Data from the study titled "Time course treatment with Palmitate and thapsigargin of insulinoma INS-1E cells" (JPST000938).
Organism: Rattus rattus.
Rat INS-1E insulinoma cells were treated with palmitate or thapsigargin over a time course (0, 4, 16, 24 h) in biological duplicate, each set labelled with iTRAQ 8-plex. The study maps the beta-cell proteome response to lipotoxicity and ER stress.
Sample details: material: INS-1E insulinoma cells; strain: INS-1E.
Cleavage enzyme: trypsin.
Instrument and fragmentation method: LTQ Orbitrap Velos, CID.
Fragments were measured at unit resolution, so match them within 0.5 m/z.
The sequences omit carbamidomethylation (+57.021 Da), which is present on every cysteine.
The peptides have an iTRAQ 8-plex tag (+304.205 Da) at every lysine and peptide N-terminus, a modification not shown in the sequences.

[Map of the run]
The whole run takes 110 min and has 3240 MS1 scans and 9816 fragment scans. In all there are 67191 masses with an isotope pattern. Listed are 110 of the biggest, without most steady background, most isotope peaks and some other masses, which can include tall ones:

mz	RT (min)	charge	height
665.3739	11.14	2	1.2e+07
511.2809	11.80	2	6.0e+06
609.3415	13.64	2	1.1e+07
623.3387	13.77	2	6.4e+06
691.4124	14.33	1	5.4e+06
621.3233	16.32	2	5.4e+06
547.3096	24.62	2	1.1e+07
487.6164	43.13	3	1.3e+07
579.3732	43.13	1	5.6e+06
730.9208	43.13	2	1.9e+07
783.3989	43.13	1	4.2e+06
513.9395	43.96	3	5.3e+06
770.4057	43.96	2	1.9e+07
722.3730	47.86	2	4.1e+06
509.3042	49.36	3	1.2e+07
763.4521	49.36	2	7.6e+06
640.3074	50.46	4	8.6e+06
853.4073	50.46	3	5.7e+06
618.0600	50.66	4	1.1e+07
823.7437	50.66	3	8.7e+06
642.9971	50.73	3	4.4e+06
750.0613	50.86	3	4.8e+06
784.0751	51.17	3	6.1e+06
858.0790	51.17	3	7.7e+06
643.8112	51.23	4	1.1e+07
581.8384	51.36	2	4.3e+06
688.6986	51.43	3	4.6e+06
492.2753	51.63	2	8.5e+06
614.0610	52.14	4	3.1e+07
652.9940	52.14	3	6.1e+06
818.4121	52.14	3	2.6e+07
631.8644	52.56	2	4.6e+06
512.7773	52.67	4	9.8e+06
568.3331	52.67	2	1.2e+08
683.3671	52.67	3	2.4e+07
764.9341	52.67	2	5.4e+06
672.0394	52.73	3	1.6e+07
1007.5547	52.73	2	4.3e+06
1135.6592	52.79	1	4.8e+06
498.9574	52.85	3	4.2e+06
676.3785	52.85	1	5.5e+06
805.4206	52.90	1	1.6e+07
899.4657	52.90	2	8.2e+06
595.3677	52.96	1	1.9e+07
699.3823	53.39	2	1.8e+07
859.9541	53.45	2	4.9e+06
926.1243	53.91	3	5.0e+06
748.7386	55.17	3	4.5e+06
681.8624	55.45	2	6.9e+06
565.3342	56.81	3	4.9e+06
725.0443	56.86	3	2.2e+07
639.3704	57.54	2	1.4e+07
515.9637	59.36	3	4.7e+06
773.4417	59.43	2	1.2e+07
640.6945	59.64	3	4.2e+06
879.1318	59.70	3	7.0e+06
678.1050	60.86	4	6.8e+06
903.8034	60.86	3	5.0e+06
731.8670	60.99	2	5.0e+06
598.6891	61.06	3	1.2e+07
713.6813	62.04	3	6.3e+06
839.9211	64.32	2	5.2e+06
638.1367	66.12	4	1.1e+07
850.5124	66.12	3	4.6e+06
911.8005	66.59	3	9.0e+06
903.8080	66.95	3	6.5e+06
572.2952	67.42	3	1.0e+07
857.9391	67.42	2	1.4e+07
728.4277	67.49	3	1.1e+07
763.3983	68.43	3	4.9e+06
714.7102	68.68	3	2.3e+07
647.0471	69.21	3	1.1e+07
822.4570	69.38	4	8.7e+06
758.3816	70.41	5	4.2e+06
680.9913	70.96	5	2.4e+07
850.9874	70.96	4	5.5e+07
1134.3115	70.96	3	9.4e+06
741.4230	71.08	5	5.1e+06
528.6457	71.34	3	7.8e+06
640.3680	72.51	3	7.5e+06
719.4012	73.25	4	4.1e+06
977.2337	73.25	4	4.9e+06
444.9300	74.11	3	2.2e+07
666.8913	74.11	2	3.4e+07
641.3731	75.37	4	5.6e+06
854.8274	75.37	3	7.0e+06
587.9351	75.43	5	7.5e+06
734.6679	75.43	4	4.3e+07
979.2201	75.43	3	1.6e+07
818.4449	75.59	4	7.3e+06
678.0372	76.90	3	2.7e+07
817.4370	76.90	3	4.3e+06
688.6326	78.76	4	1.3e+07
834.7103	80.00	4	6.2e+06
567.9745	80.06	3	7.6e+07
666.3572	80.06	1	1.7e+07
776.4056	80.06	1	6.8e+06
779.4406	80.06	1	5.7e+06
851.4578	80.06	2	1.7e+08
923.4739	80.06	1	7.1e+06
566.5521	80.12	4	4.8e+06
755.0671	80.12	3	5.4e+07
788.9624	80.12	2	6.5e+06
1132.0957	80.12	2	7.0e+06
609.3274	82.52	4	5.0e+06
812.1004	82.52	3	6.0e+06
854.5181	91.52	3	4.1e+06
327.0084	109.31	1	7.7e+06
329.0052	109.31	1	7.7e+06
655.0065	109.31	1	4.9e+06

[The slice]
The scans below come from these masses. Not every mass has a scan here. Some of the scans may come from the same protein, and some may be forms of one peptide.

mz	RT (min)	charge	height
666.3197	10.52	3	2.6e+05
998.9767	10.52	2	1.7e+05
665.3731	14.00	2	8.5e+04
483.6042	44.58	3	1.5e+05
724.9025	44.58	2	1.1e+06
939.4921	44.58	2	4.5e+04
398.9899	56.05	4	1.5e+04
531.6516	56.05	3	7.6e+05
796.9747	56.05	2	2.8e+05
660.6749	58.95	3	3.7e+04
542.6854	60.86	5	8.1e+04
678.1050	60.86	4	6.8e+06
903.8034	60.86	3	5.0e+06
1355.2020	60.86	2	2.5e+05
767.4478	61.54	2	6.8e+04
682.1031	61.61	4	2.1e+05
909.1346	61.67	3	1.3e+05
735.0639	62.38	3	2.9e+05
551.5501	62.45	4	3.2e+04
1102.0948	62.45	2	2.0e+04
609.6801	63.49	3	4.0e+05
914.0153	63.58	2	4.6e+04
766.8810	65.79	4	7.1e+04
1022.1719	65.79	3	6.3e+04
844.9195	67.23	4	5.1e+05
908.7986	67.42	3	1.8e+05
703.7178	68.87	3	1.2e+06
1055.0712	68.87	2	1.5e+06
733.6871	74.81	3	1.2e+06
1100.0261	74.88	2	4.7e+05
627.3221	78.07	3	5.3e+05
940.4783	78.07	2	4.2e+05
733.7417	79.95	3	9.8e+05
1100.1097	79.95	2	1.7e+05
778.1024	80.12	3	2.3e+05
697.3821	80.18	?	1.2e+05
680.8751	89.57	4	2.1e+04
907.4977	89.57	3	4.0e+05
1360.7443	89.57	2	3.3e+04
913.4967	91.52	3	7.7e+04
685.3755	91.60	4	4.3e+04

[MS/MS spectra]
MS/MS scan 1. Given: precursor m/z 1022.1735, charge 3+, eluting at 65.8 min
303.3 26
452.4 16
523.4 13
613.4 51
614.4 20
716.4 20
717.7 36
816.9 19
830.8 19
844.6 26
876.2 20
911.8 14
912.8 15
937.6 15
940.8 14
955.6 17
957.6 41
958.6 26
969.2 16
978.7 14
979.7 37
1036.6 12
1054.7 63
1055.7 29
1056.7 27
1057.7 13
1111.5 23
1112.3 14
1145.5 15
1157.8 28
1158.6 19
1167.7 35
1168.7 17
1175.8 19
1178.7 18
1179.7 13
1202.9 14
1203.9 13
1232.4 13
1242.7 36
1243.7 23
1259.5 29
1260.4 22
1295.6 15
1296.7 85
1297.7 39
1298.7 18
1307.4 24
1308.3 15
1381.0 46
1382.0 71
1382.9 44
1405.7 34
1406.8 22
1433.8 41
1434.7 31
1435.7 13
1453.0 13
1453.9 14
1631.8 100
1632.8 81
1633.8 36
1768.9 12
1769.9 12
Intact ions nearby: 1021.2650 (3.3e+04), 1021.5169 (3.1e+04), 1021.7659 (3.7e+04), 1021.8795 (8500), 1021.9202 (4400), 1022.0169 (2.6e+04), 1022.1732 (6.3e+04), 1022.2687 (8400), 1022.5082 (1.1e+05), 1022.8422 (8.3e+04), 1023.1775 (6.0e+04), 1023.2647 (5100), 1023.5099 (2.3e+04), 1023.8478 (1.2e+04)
Fragment annotation: y2+ 303.3 | y6+ 716.4 | y7+ 844.6 | y8+ 957.6 | y9+ 1056.7 | y11+ 1242.7 | y12+ 1405.7 | y14+ 1631.8 | y14++ 816.9 | y15+ 1768.9 | y23++ 1307.4 | b1+ 452.4 | b2+ 523.4 | b6+ 955.6 | b8+ 1167.7 | b9+ 1296.7 | b10+ 1433.8 | b10++ 717.7 | b12++ 830.8 | b16++ 1054.7 | b17++ 1111.5 | b20++ 1295.6 | b22++ 1382.0 | y15-H2O++ 876.2 | b6-H2O+ 937.6 | b7-H2O+ 1036.6 | b14++ or y16-H2O++ 940.8 | y8+ iso1 958.6 | y9+ iso1 1057.7 | y11+ iso1 1243.7 | b9+ iso1 1297.7 | y12+ iso1 1406.8 | b10+ iso1 1434.7 | y14+ iso1 1632.8 | y15+ iso1 1769.9
Rank 1: FACNGTVIEHPEYGEVIQLQGDQR
Confidence: high, 99%
From: RCG33041, isoform CRA_a (Eif1, A6HJ23, Rattus norvegicus)

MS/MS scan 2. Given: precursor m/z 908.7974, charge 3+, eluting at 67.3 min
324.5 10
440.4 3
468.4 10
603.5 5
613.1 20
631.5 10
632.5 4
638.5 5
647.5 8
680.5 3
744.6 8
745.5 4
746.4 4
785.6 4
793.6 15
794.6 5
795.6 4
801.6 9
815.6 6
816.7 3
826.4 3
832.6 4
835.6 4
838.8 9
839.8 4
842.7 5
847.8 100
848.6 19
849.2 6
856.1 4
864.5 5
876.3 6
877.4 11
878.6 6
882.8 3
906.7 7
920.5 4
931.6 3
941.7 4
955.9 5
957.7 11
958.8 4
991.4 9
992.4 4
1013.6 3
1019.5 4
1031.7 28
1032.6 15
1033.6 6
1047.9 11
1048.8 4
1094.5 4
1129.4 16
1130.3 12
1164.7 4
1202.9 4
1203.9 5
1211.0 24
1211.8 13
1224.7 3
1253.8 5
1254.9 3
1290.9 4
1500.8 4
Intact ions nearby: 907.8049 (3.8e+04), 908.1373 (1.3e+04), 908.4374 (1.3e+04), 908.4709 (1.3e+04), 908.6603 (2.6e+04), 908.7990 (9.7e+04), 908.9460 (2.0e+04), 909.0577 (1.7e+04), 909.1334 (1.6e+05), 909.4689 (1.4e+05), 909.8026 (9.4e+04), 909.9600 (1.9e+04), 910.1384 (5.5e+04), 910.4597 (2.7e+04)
Fragment annotation: y5+ 647.5 | y5++ 324.5 | y10+ 1224.7 | y10++ 613.1 | y15++ 847.8 | y18++ 991.4 | y19++ 1047.9 | y20++ 1129.4 | b1+ 468.4 | b2+ 631.5 | b3+ 744.6 | b4+ 815.6 | b6+ 1031.7 | b11+ 1500.8 | y7-NH3+ 832.6 | y8-NH3+ 931.6 | y15-H2O++ 838.8 | b6-H2O+ 1013.6 | a1+ 440.4 | a2+ 603.5 | b2+ iso1 632.5 | b4+ iso1 816.7 | b6+ iso1 1032.6
Rank 1: YYLATDPVTGDLYVSDTNTRR
Confidence: fairly high, 90%
From: Teneurin transmembrane protein 3 (Tenm3, A0ABK0M886, Rattus norvegicus)

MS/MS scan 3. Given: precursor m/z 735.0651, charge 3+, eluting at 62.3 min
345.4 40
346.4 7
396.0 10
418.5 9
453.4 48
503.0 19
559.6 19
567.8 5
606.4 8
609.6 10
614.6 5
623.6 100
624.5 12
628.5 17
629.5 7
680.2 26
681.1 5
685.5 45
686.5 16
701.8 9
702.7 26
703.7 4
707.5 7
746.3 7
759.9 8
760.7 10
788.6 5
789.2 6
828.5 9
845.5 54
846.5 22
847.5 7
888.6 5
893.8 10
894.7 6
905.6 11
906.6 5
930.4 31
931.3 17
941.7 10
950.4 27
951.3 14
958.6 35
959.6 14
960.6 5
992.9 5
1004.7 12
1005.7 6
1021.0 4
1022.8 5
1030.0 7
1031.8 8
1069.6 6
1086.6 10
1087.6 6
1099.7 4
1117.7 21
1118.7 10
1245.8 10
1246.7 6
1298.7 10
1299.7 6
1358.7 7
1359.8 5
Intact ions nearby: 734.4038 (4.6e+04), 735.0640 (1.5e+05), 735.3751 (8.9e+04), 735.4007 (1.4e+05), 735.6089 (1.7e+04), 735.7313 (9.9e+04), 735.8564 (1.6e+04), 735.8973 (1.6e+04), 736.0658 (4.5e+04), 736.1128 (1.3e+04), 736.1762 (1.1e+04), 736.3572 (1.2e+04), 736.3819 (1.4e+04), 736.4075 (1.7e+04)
Fragment annotation: y3+ 345.4 | y6+ 628.5 | y7+ 685.5 | y8+ 845.5 | y10+ 1086.6 | y12+ 1298.7 | y13++ 707.5 | y16++ 893.8 | b1+ 418.5 | b4++ 396.0 | b5+ 905.6 | b5++ 453.4 | b6+ 1004.7 | b6++ 503.0 | b7+ 1117.7 | b7++ 559.6 | b8+ 1245.8 | b8++ 623.6 | b9++ 680.2 | b11++ 788.6 | b14++ 930.4 | y10-NH3+ 1069.6 | b5-NH3+ 888.6 | b7-H2O+ 1099.7 | b8-H2O++ 614.6 | y9+ or b15++ 958.6 | y6+ iso1 629.5 | y7+ iso1 686.5 | y8+ iso1 846.5 | b5+ iso1 906.6 | b6+ iso1 1005.7 | y10+ iso1 1087.6 | b7+ iso1 1118.7 | b8+ iso1 1246.7 | y12+ iso1 1299.7
Rank 1: LTRDDVIQICGPADGIR
Confidence: high, 99%
From: RCG50655 (Tfcp2, A6KCK2, Rattus norvegicus)

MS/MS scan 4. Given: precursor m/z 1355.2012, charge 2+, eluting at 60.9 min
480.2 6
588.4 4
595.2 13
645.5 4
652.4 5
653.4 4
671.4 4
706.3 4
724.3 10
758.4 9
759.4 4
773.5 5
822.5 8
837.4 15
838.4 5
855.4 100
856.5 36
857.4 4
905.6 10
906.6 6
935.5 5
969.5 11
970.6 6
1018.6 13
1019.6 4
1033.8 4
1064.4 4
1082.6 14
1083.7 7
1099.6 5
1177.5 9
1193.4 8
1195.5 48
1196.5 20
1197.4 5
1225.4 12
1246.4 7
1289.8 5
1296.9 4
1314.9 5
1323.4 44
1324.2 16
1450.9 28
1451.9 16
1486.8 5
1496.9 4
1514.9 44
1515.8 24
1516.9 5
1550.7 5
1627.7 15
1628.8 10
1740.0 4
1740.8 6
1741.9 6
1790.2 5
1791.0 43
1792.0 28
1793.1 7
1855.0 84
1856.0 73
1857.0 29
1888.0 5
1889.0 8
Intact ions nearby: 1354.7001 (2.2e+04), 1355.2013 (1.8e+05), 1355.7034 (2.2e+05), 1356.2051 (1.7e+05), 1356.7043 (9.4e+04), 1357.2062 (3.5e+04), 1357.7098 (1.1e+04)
Fragment annotation: y6+ 671.4 | y7+ 758.4 | y8+ 855.4 | y12+ 1195.5 | y13+ 1627.7 | y14+ 1740.8 | y15+ 1888.0 | b3+ 652.4 | b5+ 822.5 | b6+ 969.5 | b7+ 1082.6 | b8+ 1514.9 | b11+ 1740.0 | b12+ 1855.0 | b18++ 1225.4 | y8-H2O+ 837.4 | y12-H2O+ 1177.5 | y15-H2O++ 935.5 | b8-H2O+ 1496.9 | a8+ 1486.8 | y7+ iso1 759.4 | y8-H2O+ iso1 838.4 | y8+ iso1 856.5 | b6+ iso1 970.6 | b7+ iso1 1083.7 | y12+ iso1 1196.5 | b8+ iso1 1515.8 | y13+ iso1 1628.8 | y14+ iso1 1741.9 | b12+ iso1 1856.0
Rank 1: AM(ox)EGIFIKPGADPSTGHDEL
Confidence: high, 99%
From: Stromal cell-derived factor 2-like 1 (Sdf2l1, D4A9Y0, Rattus norvegicus)

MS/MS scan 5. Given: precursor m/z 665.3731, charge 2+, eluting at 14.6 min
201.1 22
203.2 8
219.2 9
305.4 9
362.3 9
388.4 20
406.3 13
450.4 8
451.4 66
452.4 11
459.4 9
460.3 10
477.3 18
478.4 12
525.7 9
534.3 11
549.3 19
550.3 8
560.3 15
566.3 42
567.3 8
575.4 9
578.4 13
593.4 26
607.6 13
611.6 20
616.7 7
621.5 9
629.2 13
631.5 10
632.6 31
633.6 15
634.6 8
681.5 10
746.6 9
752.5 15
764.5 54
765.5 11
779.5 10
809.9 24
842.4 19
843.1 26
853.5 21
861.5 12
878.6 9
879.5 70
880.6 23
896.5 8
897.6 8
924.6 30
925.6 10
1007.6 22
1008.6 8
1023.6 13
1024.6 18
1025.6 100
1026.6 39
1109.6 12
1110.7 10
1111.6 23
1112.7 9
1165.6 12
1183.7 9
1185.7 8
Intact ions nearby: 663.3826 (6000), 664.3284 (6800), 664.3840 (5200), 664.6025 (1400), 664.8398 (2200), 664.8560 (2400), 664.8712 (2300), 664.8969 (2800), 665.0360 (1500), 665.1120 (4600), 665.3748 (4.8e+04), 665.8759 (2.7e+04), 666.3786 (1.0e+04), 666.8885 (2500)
Fragment annotation: y1+ 451.4 | y2+ 566.3 | y3+ 681.5 | y4+ 752.5 | y5+ 853.5 | y6+ 924.6 | b1+ 406.3 | b2+ 477.3 | b3+ 578.4 | b5+ 764.5 | b6+ 879.5 | b2-H2O+ 459.4 | b4-H2O+ 631.5 | b5-H2O+ 746.6 | b6-H2O+ 861.5 | a4+ 621.5 | y1+ iso1 452.4 | y2+ iso1 567.3 | b5+ iso1 765.5 | b6+ iso1 880.6 | y6+ iso1 925.6
Rank 1: TATADDK
Confidence: high, 99%
From: Transcription factor BTF3 (Btf3, A6I541, Rattus norvegicus)

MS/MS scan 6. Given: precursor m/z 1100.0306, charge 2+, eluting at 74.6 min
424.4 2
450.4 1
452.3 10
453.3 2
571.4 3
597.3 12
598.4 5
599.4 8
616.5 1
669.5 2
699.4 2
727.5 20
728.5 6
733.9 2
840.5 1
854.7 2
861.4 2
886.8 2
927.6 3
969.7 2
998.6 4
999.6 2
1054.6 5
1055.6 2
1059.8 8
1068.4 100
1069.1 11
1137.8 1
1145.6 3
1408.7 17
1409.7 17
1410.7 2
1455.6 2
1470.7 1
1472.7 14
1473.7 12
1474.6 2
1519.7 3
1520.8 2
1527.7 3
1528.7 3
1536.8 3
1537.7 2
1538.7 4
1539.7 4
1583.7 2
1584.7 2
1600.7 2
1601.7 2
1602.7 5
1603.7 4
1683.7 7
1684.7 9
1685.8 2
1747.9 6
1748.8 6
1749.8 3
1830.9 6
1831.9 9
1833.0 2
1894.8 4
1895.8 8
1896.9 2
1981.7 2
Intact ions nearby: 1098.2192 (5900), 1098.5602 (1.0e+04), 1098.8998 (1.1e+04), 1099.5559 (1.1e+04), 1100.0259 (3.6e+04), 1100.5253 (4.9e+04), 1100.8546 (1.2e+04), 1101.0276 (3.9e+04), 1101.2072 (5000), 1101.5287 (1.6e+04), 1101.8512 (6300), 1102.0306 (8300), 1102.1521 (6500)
Fragment annotation: y4+ 597.3 | y6+ 840.5 | y7+ 927.6 | y8+ 998.6 | y9+ 1145.6 | y12+ 1472.7 | y14+ 1747.9 | b1+ 452.3 | b2+ 599.4 | b3+ 727.5 | b6+ 1054.6 | b11+ 1602.7 | y13-NH3+ 1583.7 | b10-NH3+ 1470.7 | b11-H2O+ 1584.7 | a1+ 424.4 | a2+ 571.4 | a3+ 699.4 | b1+ iso1 453.3 | y4+ iso1 598.4 | b3+ iso1 728.5 | y8+ iso1 999.6 | b6+ iso1 1055.6 | y12+ iso1 1473.7 | b11+ iso1 1603.7 | y14+ iso1 1748.8
Rank 1: FFQPTEM(ox)ASQDFFQR
Confidence: high, 99%
From: AP-2 complex subunit alpha-2 (Ap2a2, P18484, Rattus norvegicus)

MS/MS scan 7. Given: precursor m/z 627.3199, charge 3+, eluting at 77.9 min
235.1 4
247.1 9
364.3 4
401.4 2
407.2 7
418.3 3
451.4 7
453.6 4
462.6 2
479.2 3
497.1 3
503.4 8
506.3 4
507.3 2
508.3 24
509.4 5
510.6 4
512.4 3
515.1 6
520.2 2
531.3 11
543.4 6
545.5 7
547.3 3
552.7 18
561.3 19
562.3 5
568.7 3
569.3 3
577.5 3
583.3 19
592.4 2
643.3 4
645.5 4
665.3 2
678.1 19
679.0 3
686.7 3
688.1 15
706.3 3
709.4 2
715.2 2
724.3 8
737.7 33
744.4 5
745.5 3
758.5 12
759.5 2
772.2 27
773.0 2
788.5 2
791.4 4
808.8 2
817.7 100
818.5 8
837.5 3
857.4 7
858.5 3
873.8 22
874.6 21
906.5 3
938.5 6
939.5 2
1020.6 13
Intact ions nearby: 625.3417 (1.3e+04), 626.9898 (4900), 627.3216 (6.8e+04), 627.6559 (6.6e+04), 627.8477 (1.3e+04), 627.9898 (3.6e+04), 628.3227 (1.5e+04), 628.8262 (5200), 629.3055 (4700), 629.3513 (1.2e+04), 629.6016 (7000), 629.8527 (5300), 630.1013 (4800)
Fragment annotation: y2+ 247.1 | y3+ 407.2 | y4+ 506.3 | y5+ 643.3 | y6+ 744.4 | y7+ 857.4 | b4+ 709.4 | b5+ 837.5 | b7++ 512.4 | b10++ 688.1 | b11++ 737.7 | b12++ 817.7 | b13++ 873.8 | b6-H2O+ 906.5 | b7-H2O++ 503.4 | y6+ iso1 745.5 | y7+ iso1 858.5
Rank 1: DAAFQSVLTHVCLD
Confidence: high, 99%
From: Outer mitochondrial transmembrane helix translocase (Atad1, Q505J9, Rattus norvegicus)

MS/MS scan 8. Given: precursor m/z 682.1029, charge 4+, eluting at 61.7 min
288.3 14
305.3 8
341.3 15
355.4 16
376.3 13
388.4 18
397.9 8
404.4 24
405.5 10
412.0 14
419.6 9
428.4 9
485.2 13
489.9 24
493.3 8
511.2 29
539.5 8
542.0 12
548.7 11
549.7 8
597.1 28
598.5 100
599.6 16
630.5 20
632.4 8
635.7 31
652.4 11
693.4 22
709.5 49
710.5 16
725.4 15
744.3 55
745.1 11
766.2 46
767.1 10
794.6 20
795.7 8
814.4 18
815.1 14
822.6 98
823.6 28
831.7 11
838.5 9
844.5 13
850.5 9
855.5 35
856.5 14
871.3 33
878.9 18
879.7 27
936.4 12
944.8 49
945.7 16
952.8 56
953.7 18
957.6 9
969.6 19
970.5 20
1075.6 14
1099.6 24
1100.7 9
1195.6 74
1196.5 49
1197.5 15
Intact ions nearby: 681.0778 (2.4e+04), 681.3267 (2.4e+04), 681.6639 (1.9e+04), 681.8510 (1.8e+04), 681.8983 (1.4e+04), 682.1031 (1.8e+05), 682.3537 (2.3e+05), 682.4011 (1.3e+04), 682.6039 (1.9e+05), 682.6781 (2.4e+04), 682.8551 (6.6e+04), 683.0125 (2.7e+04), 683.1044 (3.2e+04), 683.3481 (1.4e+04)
Compared with scan 4, the neutral mass is about 15.99 Da heavier. Recurring here: scan 4's y8+ and y12+. Moved by the same mass: that scan's b5+ to 838.5.
Fragment annotation: y8+ 855.5 | y8++ 428.4 | y9+ 970.5 | y12+ 1195.6 | y12++ 598.5 | y14++ 871.3 | y15++ 944.8 | b2+ 539.5 | b4+ 725.4 | b5+ 838.5 | b6++ 493.3 | b8++ 766.2 | b11++ 878.9 | b12++ 936.4 | b18+++ 822.6 | a6+ 957.6 | y3+ or b1+ 376.3 | y13++ or b9++ 814.4 | y8+ iso1 856.5 | y12+ iso1 1196.5
Rank 1: AM(diox)EGIFIKPGADPSTGHDEL
Confidence: fairly high, 85%
From: Stromal cell-derived factor 2-like 1 (Sdf2l1, D4A9Y0, Rattus norvegicus)

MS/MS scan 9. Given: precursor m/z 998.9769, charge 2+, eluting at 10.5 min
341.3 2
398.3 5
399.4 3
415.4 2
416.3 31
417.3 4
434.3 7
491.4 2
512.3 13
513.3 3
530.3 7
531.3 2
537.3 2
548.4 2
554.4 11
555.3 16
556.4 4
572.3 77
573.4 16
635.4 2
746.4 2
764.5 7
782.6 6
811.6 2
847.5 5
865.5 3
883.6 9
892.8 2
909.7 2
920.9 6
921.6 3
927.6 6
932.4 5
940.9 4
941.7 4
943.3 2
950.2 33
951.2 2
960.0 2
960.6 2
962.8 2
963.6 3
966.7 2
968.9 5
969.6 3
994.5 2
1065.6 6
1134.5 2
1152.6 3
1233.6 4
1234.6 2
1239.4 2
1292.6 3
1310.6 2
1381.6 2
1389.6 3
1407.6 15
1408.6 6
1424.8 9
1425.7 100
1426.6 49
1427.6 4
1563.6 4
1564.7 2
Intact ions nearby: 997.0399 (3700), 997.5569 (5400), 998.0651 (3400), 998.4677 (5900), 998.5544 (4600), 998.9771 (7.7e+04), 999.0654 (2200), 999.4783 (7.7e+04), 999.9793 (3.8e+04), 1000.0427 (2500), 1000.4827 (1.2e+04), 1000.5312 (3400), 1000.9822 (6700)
Fragment annotation: y5+ 572.3 | y12+ 1233.6 | y16++ 782.6 | b1+ 434.3 | b2+ 491.4 | b3+ 548.4 | b4+ 635.4 | b5+ 764.5 | b6+ 865.5 | b7+ 994.5 | b8+ 1065.6 | b9+ 1152.6 | b11+ 1310.6 | b12+ 1425.7 | b15++ 883.6 | y5-H2O+ 554.4 | y5-NH3+ 555.3 | b3-H2O+ 530.3 | b5-H2O+ 746.4 | b6-H2O+ 847.5 | b9-H2O+ 1134.5 | b11-H2O+ 1292.6 | b12-H2O+ 1407.6 | a7+ 966.7 | y5-NH3+ iso1 556.4 | y5+ iso1 573.4 | y12+ iso1 1234.6 | b12-H2O+ iso1 1408.6 | b12+ iso1 1426.6
Rank 1: EGGSETEASSADPSRGR
Confidence: high, 99%
From: Ribosomal RNA processing 1 (Rrp1, Q5M9F3, Rattus norvegicus)

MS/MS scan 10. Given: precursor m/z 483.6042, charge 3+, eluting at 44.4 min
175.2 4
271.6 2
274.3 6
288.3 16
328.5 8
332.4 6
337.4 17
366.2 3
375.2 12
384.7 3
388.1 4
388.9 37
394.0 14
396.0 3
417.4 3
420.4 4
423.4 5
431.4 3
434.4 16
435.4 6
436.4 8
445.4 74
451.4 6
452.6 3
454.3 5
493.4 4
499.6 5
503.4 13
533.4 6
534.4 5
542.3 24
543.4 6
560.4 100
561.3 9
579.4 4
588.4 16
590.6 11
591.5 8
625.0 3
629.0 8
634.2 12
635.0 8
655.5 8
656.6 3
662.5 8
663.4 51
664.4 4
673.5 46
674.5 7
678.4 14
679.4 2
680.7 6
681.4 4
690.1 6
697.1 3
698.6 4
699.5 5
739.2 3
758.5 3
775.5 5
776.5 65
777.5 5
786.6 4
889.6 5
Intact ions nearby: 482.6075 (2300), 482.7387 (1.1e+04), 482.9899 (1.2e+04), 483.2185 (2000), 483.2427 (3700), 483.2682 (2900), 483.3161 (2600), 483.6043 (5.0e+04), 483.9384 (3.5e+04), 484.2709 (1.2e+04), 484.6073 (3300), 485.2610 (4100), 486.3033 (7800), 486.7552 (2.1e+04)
Fragment annotation: y1+ 175.2 | y2+ 274.3 | y3+ 375.2 | y4+ 503.4 | y5+ 560.4 | y6+ 673.5 | y6++ 337.4 | y7+ 786.6 | y7++ 394.0 | b1+ 420.4 | b3+ 663.4 | b4+ 776.5 | b4++ 388.9 | b5+ 889.6 | b5++ 445.4 | b8++ 588.4 | y5-H2O+ 542.3 | y6-H2O+ 655.5 | b4-H2O+ 758.5 | b5-H2O++ 436.4 | b9-H2O++ 629.0 | y5+ iso1 561.3 | y6-H2O+ iso1 656.6 | b3+ iso1 664.4 | y6+ iso1 674.5 | b4+ iso1 777.5
Rank 1: DNELIGQTVR
Confidence: high, 99%
From: Transcription elongation factor SPT5 (Supt5h, A0A8I5ZR84, Rattus norvegicus)

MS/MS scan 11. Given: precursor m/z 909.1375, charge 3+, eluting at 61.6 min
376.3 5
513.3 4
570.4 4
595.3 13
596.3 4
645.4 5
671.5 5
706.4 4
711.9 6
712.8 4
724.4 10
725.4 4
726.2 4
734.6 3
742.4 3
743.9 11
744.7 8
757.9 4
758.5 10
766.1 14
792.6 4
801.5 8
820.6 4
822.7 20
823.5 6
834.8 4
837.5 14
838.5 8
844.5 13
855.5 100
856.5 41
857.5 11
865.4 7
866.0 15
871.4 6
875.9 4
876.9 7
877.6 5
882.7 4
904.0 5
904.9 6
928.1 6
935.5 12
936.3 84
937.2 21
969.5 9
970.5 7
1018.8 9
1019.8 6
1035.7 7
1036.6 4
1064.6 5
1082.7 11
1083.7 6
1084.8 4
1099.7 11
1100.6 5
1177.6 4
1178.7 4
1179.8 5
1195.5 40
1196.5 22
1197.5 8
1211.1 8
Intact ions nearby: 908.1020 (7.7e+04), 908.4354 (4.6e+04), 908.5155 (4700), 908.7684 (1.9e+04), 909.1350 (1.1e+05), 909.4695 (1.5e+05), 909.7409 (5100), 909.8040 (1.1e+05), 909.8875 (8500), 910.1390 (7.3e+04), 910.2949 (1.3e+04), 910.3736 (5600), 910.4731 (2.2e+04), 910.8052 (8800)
Fragment annotation: y4+ 513.3 | y5+ 570.4 | y6+ 671.5 | y7+ 758.5 | y8+ 855.5 | b6+ 969.5 | b7+ 1082.7 | b12++ 936.3 | y8-H2O+ 837.5 | b7-H2O+ 1064.6 | y8-H2O+ iso1 838.5 | y8+ iso1 856.5 | b7+ iso1 1083.7
Rank 1: AM(ox)EGIFIKP(ox)GADPSTGHDEL
Confidence: low, 40%
From: Stromal cell-derived factor 2-like 1 (Sdf2l1, D4A9Y0, Rattus norvegicus), if the peptide is right

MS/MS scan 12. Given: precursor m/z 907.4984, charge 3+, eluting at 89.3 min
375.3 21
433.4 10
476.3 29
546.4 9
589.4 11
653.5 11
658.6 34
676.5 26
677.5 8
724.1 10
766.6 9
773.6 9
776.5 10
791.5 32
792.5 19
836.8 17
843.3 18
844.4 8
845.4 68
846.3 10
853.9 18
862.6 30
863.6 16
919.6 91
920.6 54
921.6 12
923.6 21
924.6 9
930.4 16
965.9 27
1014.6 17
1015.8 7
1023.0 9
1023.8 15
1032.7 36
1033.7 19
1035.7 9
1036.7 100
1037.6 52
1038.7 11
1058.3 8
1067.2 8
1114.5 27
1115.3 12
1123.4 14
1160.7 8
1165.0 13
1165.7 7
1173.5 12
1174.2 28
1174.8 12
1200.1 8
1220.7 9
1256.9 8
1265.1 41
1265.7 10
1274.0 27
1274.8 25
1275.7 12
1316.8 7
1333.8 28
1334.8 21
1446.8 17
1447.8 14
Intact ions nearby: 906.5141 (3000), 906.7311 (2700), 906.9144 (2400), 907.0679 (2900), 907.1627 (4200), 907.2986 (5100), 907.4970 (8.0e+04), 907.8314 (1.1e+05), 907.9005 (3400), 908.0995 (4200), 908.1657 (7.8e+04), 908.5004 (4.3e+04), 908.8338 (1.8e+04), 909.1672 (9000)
Fragment annotation: y3+ 375.3 | y4+ 476.3 | y5+ 589.4 | y6+ 676.5 | y7+ 791.5 | y8+ 862.6 | y9+ 919.6 | y10+ 1032.7 | y11+ 1160.7 | y12+ 1274.8 | y16++ 843.3 | b1+ 433.4 | b2+ 546.4 | b4+ 776.5 | b5+ 923.6 | b6+ 1036.7 | b8+ 1220.7 | b9+ 1333.8 | b10+ 1446.8 | b12++ 845.4 | b14++ 930.4 | b15++ 965.9 | b18++ 1123.4 | b21++ 1274.0 | y7-H2O+ 773.6 | b9-NH3+ 1316.8 | b19-H2O++ 1165.0 | b21-H2O++ 1265.1 | y6+ iso1 677.5 | y7+ iso1 792.5 | y8+ iso1 863.6 | y9+ iso1 920.6 | b5+ iso1 924.6 | y10+ iso1 1033.7 | y12+ iso1 1275.7 | b9+ iso1 1334.8 | b10+ iso1 1447.8
Rank 1: QLTEM(ox)LPSILNQLGADSLTSLR
Confidence: high, 99%
From: Transcription factor BTF3 (Btf3, A6I541, Rattus norvegicus)

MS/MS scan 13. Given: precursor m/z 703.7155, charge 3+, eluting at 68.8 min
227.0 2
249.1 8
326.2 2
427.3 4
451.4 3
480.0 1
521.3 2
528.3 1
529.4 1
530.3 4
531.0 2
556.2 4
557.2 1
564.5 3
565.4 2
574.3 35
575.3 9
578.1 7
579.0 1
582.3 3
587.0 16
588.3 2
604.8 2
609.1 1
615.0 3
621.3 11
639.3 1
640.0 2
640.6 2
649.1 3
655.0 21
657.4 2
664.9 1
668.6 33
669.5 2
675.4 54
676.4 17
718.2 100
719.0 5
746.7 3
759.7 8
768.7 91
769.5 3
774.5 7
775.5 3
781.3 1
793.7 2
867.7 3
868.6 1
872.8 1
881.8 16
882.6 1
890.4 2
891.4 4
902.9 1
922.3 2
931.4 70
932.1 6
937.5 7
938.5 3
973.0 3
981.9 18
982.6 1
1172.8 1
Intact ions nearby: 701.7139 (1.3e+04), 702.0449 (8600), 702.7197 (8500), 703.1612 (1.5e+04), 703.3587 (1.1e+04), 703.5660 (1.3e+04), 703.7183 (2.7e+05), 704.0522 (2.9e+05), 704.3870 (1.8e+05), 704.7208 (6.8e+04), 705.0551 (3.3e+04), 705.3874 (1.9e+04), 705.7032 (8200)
Fragment annotation: y2+ 249.1 | y5+ 574.3 | y6+ 675.4 | y7+ 774.5 | y8+ 937.5 | b7++ 530.3 | b8++ 587.0 | b9++ 668.6 | b10++ 718.2 | b11++ 768.7 | b13++ 881.8 | b14++ 931.4 | b15++ 981.9 | y5+ iso1 575.3 | y6+ iso1 676.4 | y7+ iso1 775.5 | y8+ iso1 938.5
Rank 1: RGPETLTLYVTPEVTE
Confidence: high, 99%
From: Serine protease HTRA2, mitochondrial (Htra2, F7FLZ6, Rattus norvegicus)

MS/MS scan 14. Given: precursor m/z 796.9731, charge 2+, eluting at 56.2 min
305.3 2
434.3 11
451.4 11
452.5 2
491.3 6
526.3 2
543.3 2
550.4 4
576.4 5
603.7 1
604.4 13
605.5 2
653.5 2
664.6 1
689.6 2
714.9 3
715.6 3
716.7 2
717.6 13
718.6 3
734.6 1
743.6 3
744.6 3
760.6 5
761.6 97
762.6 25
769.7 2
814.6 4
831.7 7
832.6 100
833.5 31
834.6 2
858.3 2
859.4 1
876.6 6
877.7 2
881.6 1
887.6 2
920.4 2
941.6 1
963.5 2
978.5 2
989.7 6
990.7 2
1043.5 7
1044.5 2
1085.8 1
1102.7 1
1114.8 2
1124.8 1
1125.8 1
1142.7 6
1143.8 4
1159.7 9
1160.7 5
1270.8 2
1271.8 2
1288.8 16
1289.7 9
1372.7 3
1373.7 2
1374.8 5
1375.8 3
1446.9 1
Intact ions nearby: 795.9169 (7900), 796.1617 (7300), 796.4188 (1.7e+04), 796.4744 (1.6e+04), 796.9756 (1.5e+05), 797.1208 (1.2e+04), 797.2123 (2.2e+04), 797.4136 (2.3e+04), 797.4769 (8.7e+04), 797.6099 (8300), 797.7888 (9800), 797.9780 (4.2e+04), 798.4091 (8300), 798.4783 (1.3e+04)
Fragment annotation: y1+ 451.4 | y2+ 550.4 | y4+ 761.6 | y5+ 876.6 | y6+ 989.7 | y8+ 1159.7 | b1+ 434.3 | b2+ 491.3 | b3+ 604.4 | b4+ 717.6 | b5+ 832.6 | b8+ 1142.7 | y4-H2O+ 743.6 | y4-NH3+ 744.6 | b5-H2O+ 814.6 | a3+ 576.4 | y1+ iso1 452.5 | b3+ iso1 605.5 | b4+ iso1 718.6 | y4+ iso1 762.6 | b5+ iso1 833.5 | y5+ iso1 877.7 | y6+ iso1 990.7 | b8+ iso1 1143.8 | y8+ iso1 1160.7
Rank 1: EGLLDPNVK
Confidence: high, 99%
From: ERI1 exoribonuclease family member 3 (Eri3, M0R8C5, Rattus norvegicus)

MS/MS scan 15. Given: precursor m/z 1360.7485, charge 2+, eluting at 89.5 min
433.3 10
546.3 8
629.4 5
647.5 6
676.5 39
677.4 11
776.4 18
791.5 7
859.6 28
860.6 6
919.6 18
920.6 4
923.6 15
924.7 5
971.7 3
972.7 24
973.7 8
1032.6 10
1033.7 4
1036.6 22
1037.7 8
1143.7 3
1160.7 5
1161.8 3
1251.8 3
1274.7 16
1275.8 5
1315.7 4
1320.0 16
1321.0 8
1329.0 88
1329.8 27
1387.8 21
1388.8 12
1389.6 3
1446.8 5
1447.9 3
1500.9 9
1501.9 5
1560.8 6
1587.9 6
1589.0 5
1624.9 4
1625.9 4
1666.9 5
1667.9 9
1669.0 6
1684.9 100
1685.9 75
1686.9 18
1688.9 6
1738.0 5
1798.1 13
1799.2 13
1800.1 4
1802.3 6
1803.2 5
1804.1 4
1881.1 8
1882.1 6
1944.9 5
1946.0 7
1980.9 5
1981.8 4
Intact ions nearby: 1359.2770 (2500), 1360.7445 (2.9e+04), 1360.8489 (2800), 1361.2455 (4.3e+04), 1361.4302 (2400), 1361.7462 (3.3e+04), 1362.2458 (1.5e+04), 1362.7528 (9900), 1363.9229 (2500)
Same neutral mass as scan 12, at another charge and at about the same time. The peaks in common include that scan's b6+, b10+, y6+, y7+, y9+, y10+, y11+ and y12+.
Fragment annotation: y6+ 676.5 | y7+ 791.5 | y9+ 919.6 | y10+ 1032.6 | y11+ 1160.7 | y12+ 1274.7 | y13+ 1387.8 | y14+ 1500.9 | y15+ 1587.9 | y16+ 1684.9 | y17+ 1798.1 | b1+ 433.3 | b2+ 546.3 | b3+ 647.5 | b4+ 776.4 | b5+ 923.6 | b6+ 1036.6 | b10+ 1446.8 | b12+ 1688.9 | b13+ 1802.3 | y11-NH3+ 1143.7 | y16-H2O+ 1666.9 | y16-NH3+ 1667.9 | b3-H2O+ 629.4 | b9-H2O+ 1315.7 | y6+ iso1 677.4 | y9+ iso1 920.6 | b5+ iso1 924.7 | y10+ iso1 1033.7 | y11+ iso1 1161.8 | y12+ iso1 1275.8 | y13+ iso1 1388.8 | b10+ iso1 1447.9 | y14+ iso1 1501.9 | y15+ iso1 1589.0 | y16-NH3+ iso1 1669.0 | y16+ iso1 1685.9 | y17+ iso1 1799.2 | b13+ iso1 1803.2
Rank 1: QLTEM(ox)LPSILNQLGADSLTSLR
Confidence: fairly high, 90%
From: Transcription factor BTF3 (Btf3, A6I541, Rattus norvegicus)

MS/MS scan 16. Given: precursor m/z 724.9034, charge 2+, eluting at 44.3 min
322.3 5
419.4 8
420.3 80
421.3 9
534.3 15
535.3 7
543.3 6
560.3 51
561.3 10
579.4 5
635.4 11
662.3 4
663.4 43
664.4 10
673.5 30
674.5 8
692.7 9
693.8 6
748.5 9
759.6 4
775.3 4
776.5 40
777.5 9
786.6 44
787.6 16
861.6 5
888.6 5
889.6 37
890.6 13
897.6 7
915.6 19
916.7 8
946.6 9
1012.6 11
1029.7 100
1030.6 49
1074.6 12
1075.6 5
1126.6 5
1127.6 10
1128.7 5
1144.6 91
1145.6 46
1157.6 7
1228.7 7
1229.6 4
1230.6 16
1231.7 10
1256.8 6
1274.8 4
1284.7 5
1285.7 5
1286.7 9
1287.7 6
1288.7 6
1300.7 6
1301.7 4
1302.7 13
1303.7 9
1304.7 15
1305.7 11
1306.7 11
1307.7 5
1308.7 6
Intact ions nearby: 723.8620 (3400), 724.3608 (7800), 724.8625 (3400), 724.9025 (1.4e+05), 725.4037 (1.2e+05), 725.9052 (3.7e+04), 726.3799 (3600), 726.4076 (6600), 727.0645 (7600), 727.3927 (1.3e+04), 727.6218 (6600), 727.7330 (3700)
Same neutral mass as scan 10, at another charge and at about the same time. The peaks in common include that scan's b1+, b3+, b4+, b5+, y5+, y6+ and y7+.
Fragment annotation: y5+ 560.3 | y6+ 673.5 | y7+ 786.6 | y8+ 915.6 | y9+ 1029.7 | b1+ 420.3 | b2+ 534.3 | b3+ 663.4 | b4+ 776.5 | b5+ 889.6 | b6+ 946.6 | b7+ 1074.6 | b9+ 1274.8 | y5-NH3+ 543.3 | y8-H2O+ 897.6 | y9-NH3+ 1012.6 | b4-NH3+ 759.6 | b8-H2O+ 1157.6 | b9-H2O+ 1256.8 | a3+ 635.4 | a4+ 748.5 | a5+ 861.6 | b1+ iso1 421.3 | b2+ iso1 535.3 | y5+ iso1 561.3 | b3+ iso1 664.4 | y6+ iso1 674.5 | b4+ iso1 777.5 | y7+ iso1 787.6 | b5+ iso1 890.6 | y8+ iso1 916.7 | y9+ iso1 1030.6 | b7+ iso1 1075.6
Rank 1: DNELIGQTVR
Confidence: high, 99%
From: Transcription elongation factor SPT5 (Supt5h, A0A8I5ZR84, Rattus norvegicus)

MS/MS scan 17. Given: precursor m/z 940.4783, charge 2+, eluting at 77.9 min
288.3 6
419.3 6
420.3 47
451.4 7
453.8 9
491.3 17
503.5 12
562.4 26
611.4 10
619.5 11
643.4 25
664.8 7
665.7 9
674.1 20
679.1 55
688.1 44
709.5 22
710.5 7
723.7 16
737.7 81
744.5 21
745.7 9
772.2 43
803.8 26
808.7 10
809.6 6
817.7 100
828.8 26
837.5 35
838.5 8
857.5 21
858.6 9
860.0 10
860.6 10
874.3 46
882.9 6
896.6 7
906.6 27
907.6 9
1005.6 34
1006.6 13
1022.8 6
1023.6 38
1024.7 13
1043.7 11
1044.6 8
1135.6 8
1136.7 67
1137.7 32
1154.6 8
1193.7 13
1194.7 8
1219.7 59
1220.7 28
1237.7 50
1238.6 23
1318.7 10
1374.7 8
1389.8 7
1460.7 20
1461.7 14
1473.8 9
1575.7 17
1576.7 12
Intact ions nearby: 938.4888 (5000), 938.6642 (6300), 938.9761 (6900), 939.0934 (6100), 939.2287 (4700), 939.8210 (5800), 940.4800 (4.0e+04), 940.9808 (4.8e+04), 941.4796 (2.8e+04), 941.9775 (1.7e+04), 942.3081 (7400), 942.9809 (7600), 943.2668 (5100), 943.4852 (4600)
Same neutral mass as scan 7, in a different charge state and at about the same time. Shared peaks include scan 7's b5+, b10++, b11++, b12++, b13++, y5+, y6+ and y7+.
Fragment annotation: y5+ 643.4 | y6+ 744.5 | y7+ 857.5 | y9+ 1043.7 | y11+ 1318.7 | y12+ 1389.8 | y13+ 1460.7 | b1+ 420.3 | b2+ 491.3 | b3+ 562.4 | b4+ 709.5 | b5+ 837.5 | b7+ 1023.6 | b8+ 1136.7 | b9+ 1237.7 | b10+ 1374.7 | b10++ 688.1 | b11+ 1473.8 | b11++ 737.7 | b12++ 817.7 | b13++ 874.3 | y10-NH3+ 1154.6 | b6-H2O+ 906.6 | b7-H2O+ 1005.6 | b9-H2O+ 1219.7 | a6+ 896.6 | b4+ iso1 710.5 | y6+ iso1 745.7 | b5+ iso1 838.5 | y7+ iso1 858.6 | b7+ iso1 1024.7 | y9+ iso1 1044.6 | b8+ iso1 1137.7 | b9+ iso1 1238.6 | y13+ iso1 1461.7
Rank 1: DAAFQSVLTHVCLD
Confidence: high, 99%
From: Outer mitochondrial transmembrane helix translocase (Atad1, Q505J9, Rattus norvegicus)

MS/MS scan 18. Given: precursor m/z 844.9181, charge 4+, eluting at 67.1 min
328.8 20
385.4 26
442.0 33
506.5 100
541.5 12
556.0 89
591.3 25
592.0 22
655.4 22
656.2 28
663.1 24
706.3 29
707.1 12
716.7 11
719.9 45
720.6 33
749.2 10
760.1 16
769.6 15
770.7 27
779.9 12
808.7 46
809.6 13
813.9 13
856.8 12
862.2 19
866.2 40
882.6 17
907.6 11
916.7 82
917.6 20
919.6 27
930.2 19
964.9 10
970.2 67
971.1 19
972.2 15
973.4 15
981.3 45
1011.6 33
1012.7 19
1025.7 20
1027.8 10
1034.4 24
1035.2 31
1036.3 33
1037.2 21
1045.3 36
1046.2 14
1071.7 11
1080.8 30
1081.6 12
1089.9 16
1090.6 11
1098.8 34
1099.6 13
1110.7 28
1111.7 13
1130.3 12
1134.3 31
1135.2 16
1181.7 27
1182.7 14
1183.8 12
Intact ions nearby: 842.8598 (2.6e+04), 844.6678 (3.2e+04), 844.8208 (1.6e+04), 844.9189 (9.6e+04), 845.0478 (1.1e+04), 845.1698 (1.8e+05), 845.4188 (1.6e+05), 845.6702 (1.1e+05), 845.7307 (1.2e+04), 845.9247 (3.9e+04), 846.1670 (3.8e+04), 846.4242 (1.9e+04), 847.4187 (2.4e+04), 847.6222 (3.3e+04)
Fragment annotation: y10++ 760.1 | y12++ 862.2 | y13++ 919.6 | y14++ 970.2 | y15++ 1034.4 | y16++ 1098.8 | y17++ 1134.3 | b2+ 541.5 | b3+ 656.2 | b3++ 328.8 | b4+ 769.6 | b4++ 385.4 | b5+ 882.6 | b6+ 1011.6 | b6++ 506.5 | b7+ 1110.7 | b7++ 556.0 | b8+ 1181.7 | b9++ 655.4 | b10++ 719.9 | b11++ 770.7 | b13++ 856.8 | b14++ 930.2 | b5++ or b1+ 442.0 | b6+ iso1 1012.7 | b7+ iso1 1111.7 | b8+ iso1 1182.7
Rank 1: HVDLLEVAQETDGFSGSDLKEM(diox)CR
Confidence: medium, 80%
From: Outer mitochondrial transmembrane helix translocase (Atad1, Q505J9, Rattus norvegicus), if the peptide is right

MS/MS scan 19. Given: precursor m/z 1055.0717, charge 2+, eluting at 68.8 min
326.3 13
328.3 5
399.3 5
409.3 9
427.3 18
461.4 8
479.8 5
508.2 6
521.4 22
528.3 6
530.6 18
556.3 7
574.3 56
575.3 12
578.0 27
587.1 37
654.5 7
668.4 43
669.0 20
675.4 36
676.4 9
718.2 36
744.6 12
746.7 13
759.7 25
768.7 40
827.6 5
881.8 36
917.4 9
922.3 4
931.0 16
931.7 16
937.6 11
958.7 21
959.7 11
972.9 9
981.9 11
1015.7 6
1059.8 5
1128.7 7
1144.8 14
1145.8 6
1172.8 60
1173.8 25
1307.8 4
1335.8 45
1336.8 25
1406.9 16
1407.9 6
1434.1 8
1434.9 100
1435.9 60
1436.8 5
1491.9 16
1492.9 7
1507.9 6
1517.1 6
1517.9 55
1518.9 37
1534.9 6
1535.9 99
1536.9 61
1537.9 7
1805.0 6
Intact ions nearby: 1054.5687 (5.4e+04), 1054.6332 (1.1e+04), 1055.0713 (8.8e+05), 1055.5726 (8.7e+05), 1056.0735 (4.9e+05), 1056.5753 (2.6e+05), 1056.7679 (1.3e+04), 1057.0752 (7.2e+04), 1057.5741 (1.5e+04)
The same neutral mass as scan 13, at another charge and at about the same time. Recurring here: that scan's b9++, b10++, b11++, b13++, b15++, y5+, y6+ and y8+.
Fragment annotation: y5+ 574.3 | y6+ 675.4 | y8+ 937.6 | b1+ 461.4 | b4+ 744.6 | b6+ 958.7 | b7+ 1059.8 | b8+ 1172.8 | b8++ 587.1 | b9+ 1335.8 | b9++ 668.4 | b10+ 1434.9 | b10++ 718.2 | b11+ 1535.9 | b11++ 768.7 | b13++ 881.8 | b15++ 981.9 | y5-H2O+ 556.3 | b5-H2O+ 827.6 | b8-H2O++ 578.0 | b11-H2O+ 1517.9 | b11-H2O++ 759.7 | a8+ 1144.8 | a9+ 1307.8 | a10+ 1406.9 | a11+ 1507.9 | y5+ iso1 575.3 | y6+ iso1 676.4 | b6+ iso1 959.7 | b8+ iso1 1173.8 | b9+ iso1 1336.8 | b10+ iso1 1435.9 | b11-H2O+ iso1 1518.9 | b11+ iso1 1536.9
Rank 1: RGPETLTLYVTPEVTE
Confidence: high, 99%
From: Serine protease HTRA2, mitochondrial (Htra2, F7FLZ6, Rattus norvegicus)

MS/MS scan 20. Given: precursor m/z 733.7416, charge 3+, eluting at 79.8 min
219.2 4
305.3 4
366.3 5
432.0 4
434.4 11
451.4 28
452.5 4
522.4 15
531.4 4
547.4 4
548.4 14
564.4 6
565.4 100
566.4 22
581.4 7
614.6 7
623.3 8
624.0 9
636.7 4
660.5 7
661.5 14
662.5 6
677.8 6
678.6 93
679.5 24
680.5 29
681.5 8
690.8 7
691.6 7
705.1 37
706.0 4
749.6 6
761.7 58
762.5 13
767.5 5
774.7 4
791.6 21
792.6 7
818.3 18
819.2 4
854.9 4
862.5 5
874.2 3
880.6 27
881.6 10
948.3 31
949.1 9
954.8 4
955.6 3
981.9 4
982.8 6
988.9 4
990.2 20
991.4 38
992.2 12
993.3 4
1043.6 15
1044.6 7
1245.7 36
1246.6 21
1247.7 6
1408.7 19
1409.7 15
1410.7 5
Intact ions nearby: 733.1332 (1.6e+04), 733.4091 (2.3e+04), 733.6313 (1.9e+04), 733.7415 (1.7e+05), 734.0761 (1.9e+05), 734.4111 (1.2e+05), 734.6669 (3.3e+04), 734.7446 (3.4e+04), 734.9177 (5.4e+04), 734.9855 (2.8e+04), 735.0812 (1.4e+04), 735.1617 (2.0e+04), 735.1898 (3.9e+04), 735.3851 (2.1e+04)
Fragment annotation: y1+ 451.4 | y2+ 565.4 | y3+ 678.6 | y4+ 791.6 | y5+ 954.8 | b1+ 434.4 | b2+ 581.4 | b3+ 680.5 | b4+ 767.5 | b5+ 880.6 | b6+ 1043.6 | b6++ 522.4 | b8+ 1245.7 | b8++ 623.3 | b9+ 1408.7 | b9++ 705.1 | b10++ 761.7 | b11++ 818.3 | y2-H2O+ 547.4 | y2-NH3+ 548.4 | y3-NH3+ 661.5 | y4-NH3+ 774.7 | b4-H2O+ 749.6 | b5-H2O+ 862.5 | b8-H2O++ 614.6 | y1+ iso1 452.5 | y2+ iso1 566.4 | y3+ iso1 679.5 | b3+ iso1 681.5 | y4+ iso1 792.6 | b5+ iso1 881.6 | b6+ iso1 1044.6 | b8+ iso1 1246.6 | b9+ iso1 1409.7
Rank 1: EFVSLYSDYILNK
Confidence: high, 99%
From: Ubiquitin-protein ligase E3A (Ube3a, A0ABK0L068, Rattus norvegicus)

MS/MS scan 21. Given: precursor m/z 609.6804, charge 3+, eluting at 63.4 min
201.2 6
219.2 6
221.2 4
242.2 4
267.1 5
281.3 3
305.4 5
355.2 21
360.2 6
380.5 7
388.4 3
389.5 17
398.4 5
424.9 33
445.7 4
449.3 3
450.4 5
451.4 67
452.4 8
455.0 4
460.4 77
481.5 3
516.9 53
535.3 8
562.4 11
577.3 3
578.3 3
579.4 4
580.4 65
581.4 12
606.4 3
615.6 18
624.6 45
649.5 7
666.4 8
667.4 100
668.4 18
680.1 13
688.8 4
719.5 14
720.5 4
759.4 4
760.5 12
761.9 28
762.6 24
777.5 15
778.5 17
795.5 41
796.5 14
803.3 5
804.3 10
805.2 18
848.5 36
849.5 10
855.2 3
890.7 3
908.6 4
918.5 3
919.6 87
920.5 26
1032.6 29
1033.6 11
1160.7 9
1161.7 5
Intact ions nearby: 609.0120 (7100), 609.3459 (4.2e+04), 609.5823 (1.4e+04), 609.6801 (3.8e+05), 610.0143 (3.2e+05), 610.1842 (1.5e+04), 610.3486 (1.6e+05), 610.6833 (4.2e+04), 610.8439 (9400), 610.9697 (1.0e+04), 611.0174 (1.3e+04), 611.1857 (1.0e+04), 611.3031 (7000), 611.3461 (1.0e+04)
Fragment annotation: y1+ 451.4 | y2+ 580.4 | y3+ 667.4 | y4+ 795.5 | y4++ 398.4 | y5+ 908.6 | y5++ 455.0 | b2+ 535.3 | b3+ 606.4 | b4+ 719.5 | b5+ 848.5 | b5++ 424.9 | b6+ 919.6 | b6++ 460.4 | b7+ 1032.6 | b7++ 516.9 | b8+ 1160.7 | b9++ 624.6 | y2-H2O+ 562.4 | y3-H2O+ 649.5 | y4-H2O+ 777.5 | y4-NH3+ 778.5 | y6-H2O++ 481.5 | b9-H2O++ 615.6 | b10-H2O++ 680.1 | y1+ iso1 452.4 | y2+ iso1 581.4 | y3+ iso1 668.4 | b4+ iso1 720.5 | y4+ iso1 796.5 | b5+ iso1 849.5 | b6+ iso1 920.5 | b7+ iso1 1033.6 | b8+ iso1 1161.7
Rank 1: TEALEALQSEK
Confidence: high, 99%
From: Golgin subfamily A member 5 (Golga5, Q3ZU82, Rattus norvegicus)

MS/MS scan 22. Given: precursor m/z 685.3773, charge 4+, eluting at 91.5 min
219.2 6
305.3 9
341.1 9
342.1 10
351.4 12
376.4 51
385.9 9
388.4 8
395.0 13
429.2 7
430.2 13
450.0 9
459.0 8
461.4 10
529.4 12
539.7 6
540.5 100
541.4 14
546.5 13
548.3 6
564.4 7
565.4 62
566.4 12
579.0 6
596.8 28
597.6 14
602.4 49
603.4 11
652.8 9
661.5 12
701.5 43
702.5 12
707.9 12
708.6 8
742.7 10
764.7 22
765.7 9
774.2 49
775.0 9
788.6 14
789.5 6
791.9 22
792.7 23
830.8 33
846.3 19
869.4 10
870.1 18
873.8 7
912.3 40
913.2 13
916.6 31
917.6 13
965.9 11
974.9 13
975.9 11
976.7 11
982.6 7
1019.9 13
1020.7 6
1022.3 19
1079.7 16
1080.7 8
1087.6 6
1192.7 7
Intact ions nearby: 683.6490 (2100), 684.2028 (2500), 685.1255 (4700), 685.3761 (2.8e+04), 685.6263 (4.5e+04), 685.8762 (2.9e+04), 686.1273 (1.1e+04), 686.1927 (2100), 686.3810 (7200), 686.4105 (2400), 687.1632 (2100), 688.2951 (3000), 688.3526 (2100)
Fragment annotation: y2+ 565.4 | y7++ 579.0 | y10++ 774.2 | y11++ 830.8 | y12++ 912.3 | y14++ 1019.9 | b1+ 376.4 | b3+ 602.4 | b4+ 701.5 | b5+ 788.6 | b5++ 395.0 | b6+ 916.6 | b6++ 459.0 | b7+ 1079.7 | b7++ 540.5 | b8+ 1192.7 | b10++ 742.7 | b11++ 791.9 | b12++ 873.8 | b16++ 1087.6 | y2-NH3+ 548.3 | y3-NH3+ 661.5 | b15-H2O++ 1022.3 | y2+ iso1 566.4 | b3+ iso1 603.4 | b4+ iso1 702.5 | b5+ iso1 789.5 | b6+ iso1 917.6 | b7+ iso1 1080.7
Rank 1: APEVSQYIYQVYDSILKN
Confidence: high, 99%
From: AP-2 complex subunit beta (Ap2b1, P62944, Rattus norvegicus)

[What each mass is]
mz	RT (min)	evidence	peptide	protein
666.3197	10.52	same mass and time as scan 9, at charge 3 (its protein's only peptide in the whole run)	EGGSETEASSADPSRGR	Rrp1 (rests on one peptide)
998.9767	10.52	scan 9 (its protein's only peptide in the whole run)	EGGSETEASSADPSRGR	Rrp1 (rests on one peptide)
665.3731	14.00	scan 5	TATADDK	Btf3
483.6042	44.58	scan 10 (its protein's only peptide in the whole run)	DNELIGQTVR	Supt5h (rests on one peptide)
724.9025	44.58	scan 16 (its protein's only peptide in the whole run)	DNELIGQTVR	Supt5h (rests on one peptide)
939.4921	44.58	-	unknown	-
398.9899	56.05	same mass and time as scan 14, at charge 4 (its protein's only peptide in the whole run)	EGLLDPNVK	Eri3 (rests on one peptide)
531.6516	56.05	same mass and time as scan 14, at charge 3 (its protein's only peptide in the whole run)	EGLLDPNVK	Eri3 (rests on one peptide)
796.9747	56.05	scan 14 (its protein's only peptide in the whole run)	EGLLDPNVK	Eri3 (rests on one peptide)
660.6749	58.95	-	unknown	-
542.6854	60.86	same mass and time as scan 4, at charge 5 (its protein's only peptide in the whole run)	AM(ox)EGIFIKPGADPSTGHDEL	Sdf2l1 (rests on one peptide)
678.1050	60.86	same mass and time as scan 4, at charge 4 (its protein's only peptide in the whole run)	AM(ox)EGIFIKPGADPSTGHDEL	Sdf2l1 (rests on one peptide)
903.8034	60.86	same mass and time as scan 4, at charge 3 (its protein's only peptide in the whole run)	AM(ox)EGIFIKPGADPSTGHDEL	Sdf2l1 (rests on one peptide)
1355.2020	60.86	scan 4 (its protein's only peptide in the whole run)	AM(ox)EGIFIKPGADPSTGHDEL	Sdf2l1 (rests on one peptide)
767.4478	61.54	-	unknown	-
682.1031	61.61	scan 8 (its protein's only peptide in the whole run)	AM(diox)EGIFIKPGADPSTGHDEL	Sdf2l1 (rests on one peptide)
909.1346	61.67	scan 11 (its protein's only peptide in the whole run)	AM(ox)EGIFIKP(ox)GADPSTGHDEL (only a guess)	Sdf2l1, if the peptide is right (rests on one peptide)
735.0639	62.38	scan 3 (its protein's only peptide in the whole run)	LTRDDVIQICGPADGIR	Tfcp2 (rests on one peptide)
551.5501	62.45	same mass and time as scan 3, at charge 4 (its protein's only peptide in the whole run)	LTRDDVIQICGPADGIR	Tfcp2 (rests on one peptide)
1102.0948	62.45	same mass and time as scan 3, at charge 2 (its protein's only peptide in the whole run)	LTRDDVIQICGPADGIR	Tfcp2 (rests on one peptide)
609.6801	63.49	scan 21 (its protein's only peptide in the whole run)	TEALEALQSEK	Golga5 (rests on one peptide)
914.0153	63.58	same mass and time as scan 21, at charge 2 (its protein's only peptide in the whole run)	TEALEALQSEK	Golga5 (rests on one peptide)
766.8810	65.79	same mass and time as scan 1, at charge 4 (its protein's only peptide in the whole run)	FACNGTVIEHPEYGEVIQLQGDQR	Eif1 (rests on one peptide)
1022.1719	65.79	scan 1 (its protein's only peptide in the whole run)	FACNGTVIEHPEYGEVIQLQGDQR	Eif1 (rests on one peptide)
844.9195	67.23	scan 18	HVDLLEVAQETDGFSGSDLKEM(diox)CR (uncertain)	Atad1, if the peptide is right
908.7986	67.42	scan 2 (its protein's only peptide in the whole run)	YYLATDPVTGDLYVSDTNTRR	Tenm3 (rests on one peptide)
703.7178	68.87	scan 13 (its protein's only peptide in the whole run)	RGPETLTLYVTPEVTE	Htra2 (rests on one peptide)
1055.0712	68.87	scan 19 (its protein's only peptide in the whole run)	RGPETLTLYVTPEVTE	Htra2 (rests on one peptide)
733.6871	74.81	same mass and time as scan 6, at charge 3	FFQPTEM(ox)ASQDFFQR	Ap2a2
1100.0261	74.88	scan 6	FFQPTEM(ox)ASQDFFQR	Ap2a2
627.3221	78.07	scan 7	DAAFQSVLTHVCLD	Atad1
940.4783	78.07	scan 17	DAAFQSVLTHVCLD	Atad1
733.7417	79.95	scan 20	EFVSLYSDYILNK	Ube3a
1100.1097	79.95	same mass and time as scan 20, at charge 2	EFVSLYSDYILNK	Ube3a
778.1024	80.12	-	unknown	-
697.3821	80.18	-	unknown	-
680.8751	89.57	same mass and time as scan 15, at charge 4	QLTEM(ox)LPSILNQLGADSLTSLR	Btf3
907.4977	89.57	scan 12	QLTEM(ox)LPSILNQLGADSLTSLR	Btf3
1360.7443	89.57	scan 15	QLTEM(ox)LPSILNQLGADSLTSLR	Btf3
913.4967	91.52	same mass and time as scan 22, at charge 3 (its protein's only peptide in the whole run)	APEVSQYIYQVYDSILKN	Ap2b1 (rests on one peptide)
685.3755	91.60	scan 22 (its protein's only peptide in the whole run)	APEVSQYIYQVYDSILKN	Ap2b1 (rests on one peptide)

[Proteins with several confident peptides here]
- Scans 5, 12 and 15: 2 peptides of Transcription factor BTF3 (Btf3, A6I541, Rattus norvegicus). These scans cover residues 80-86 and 142-163 of its 206 residues.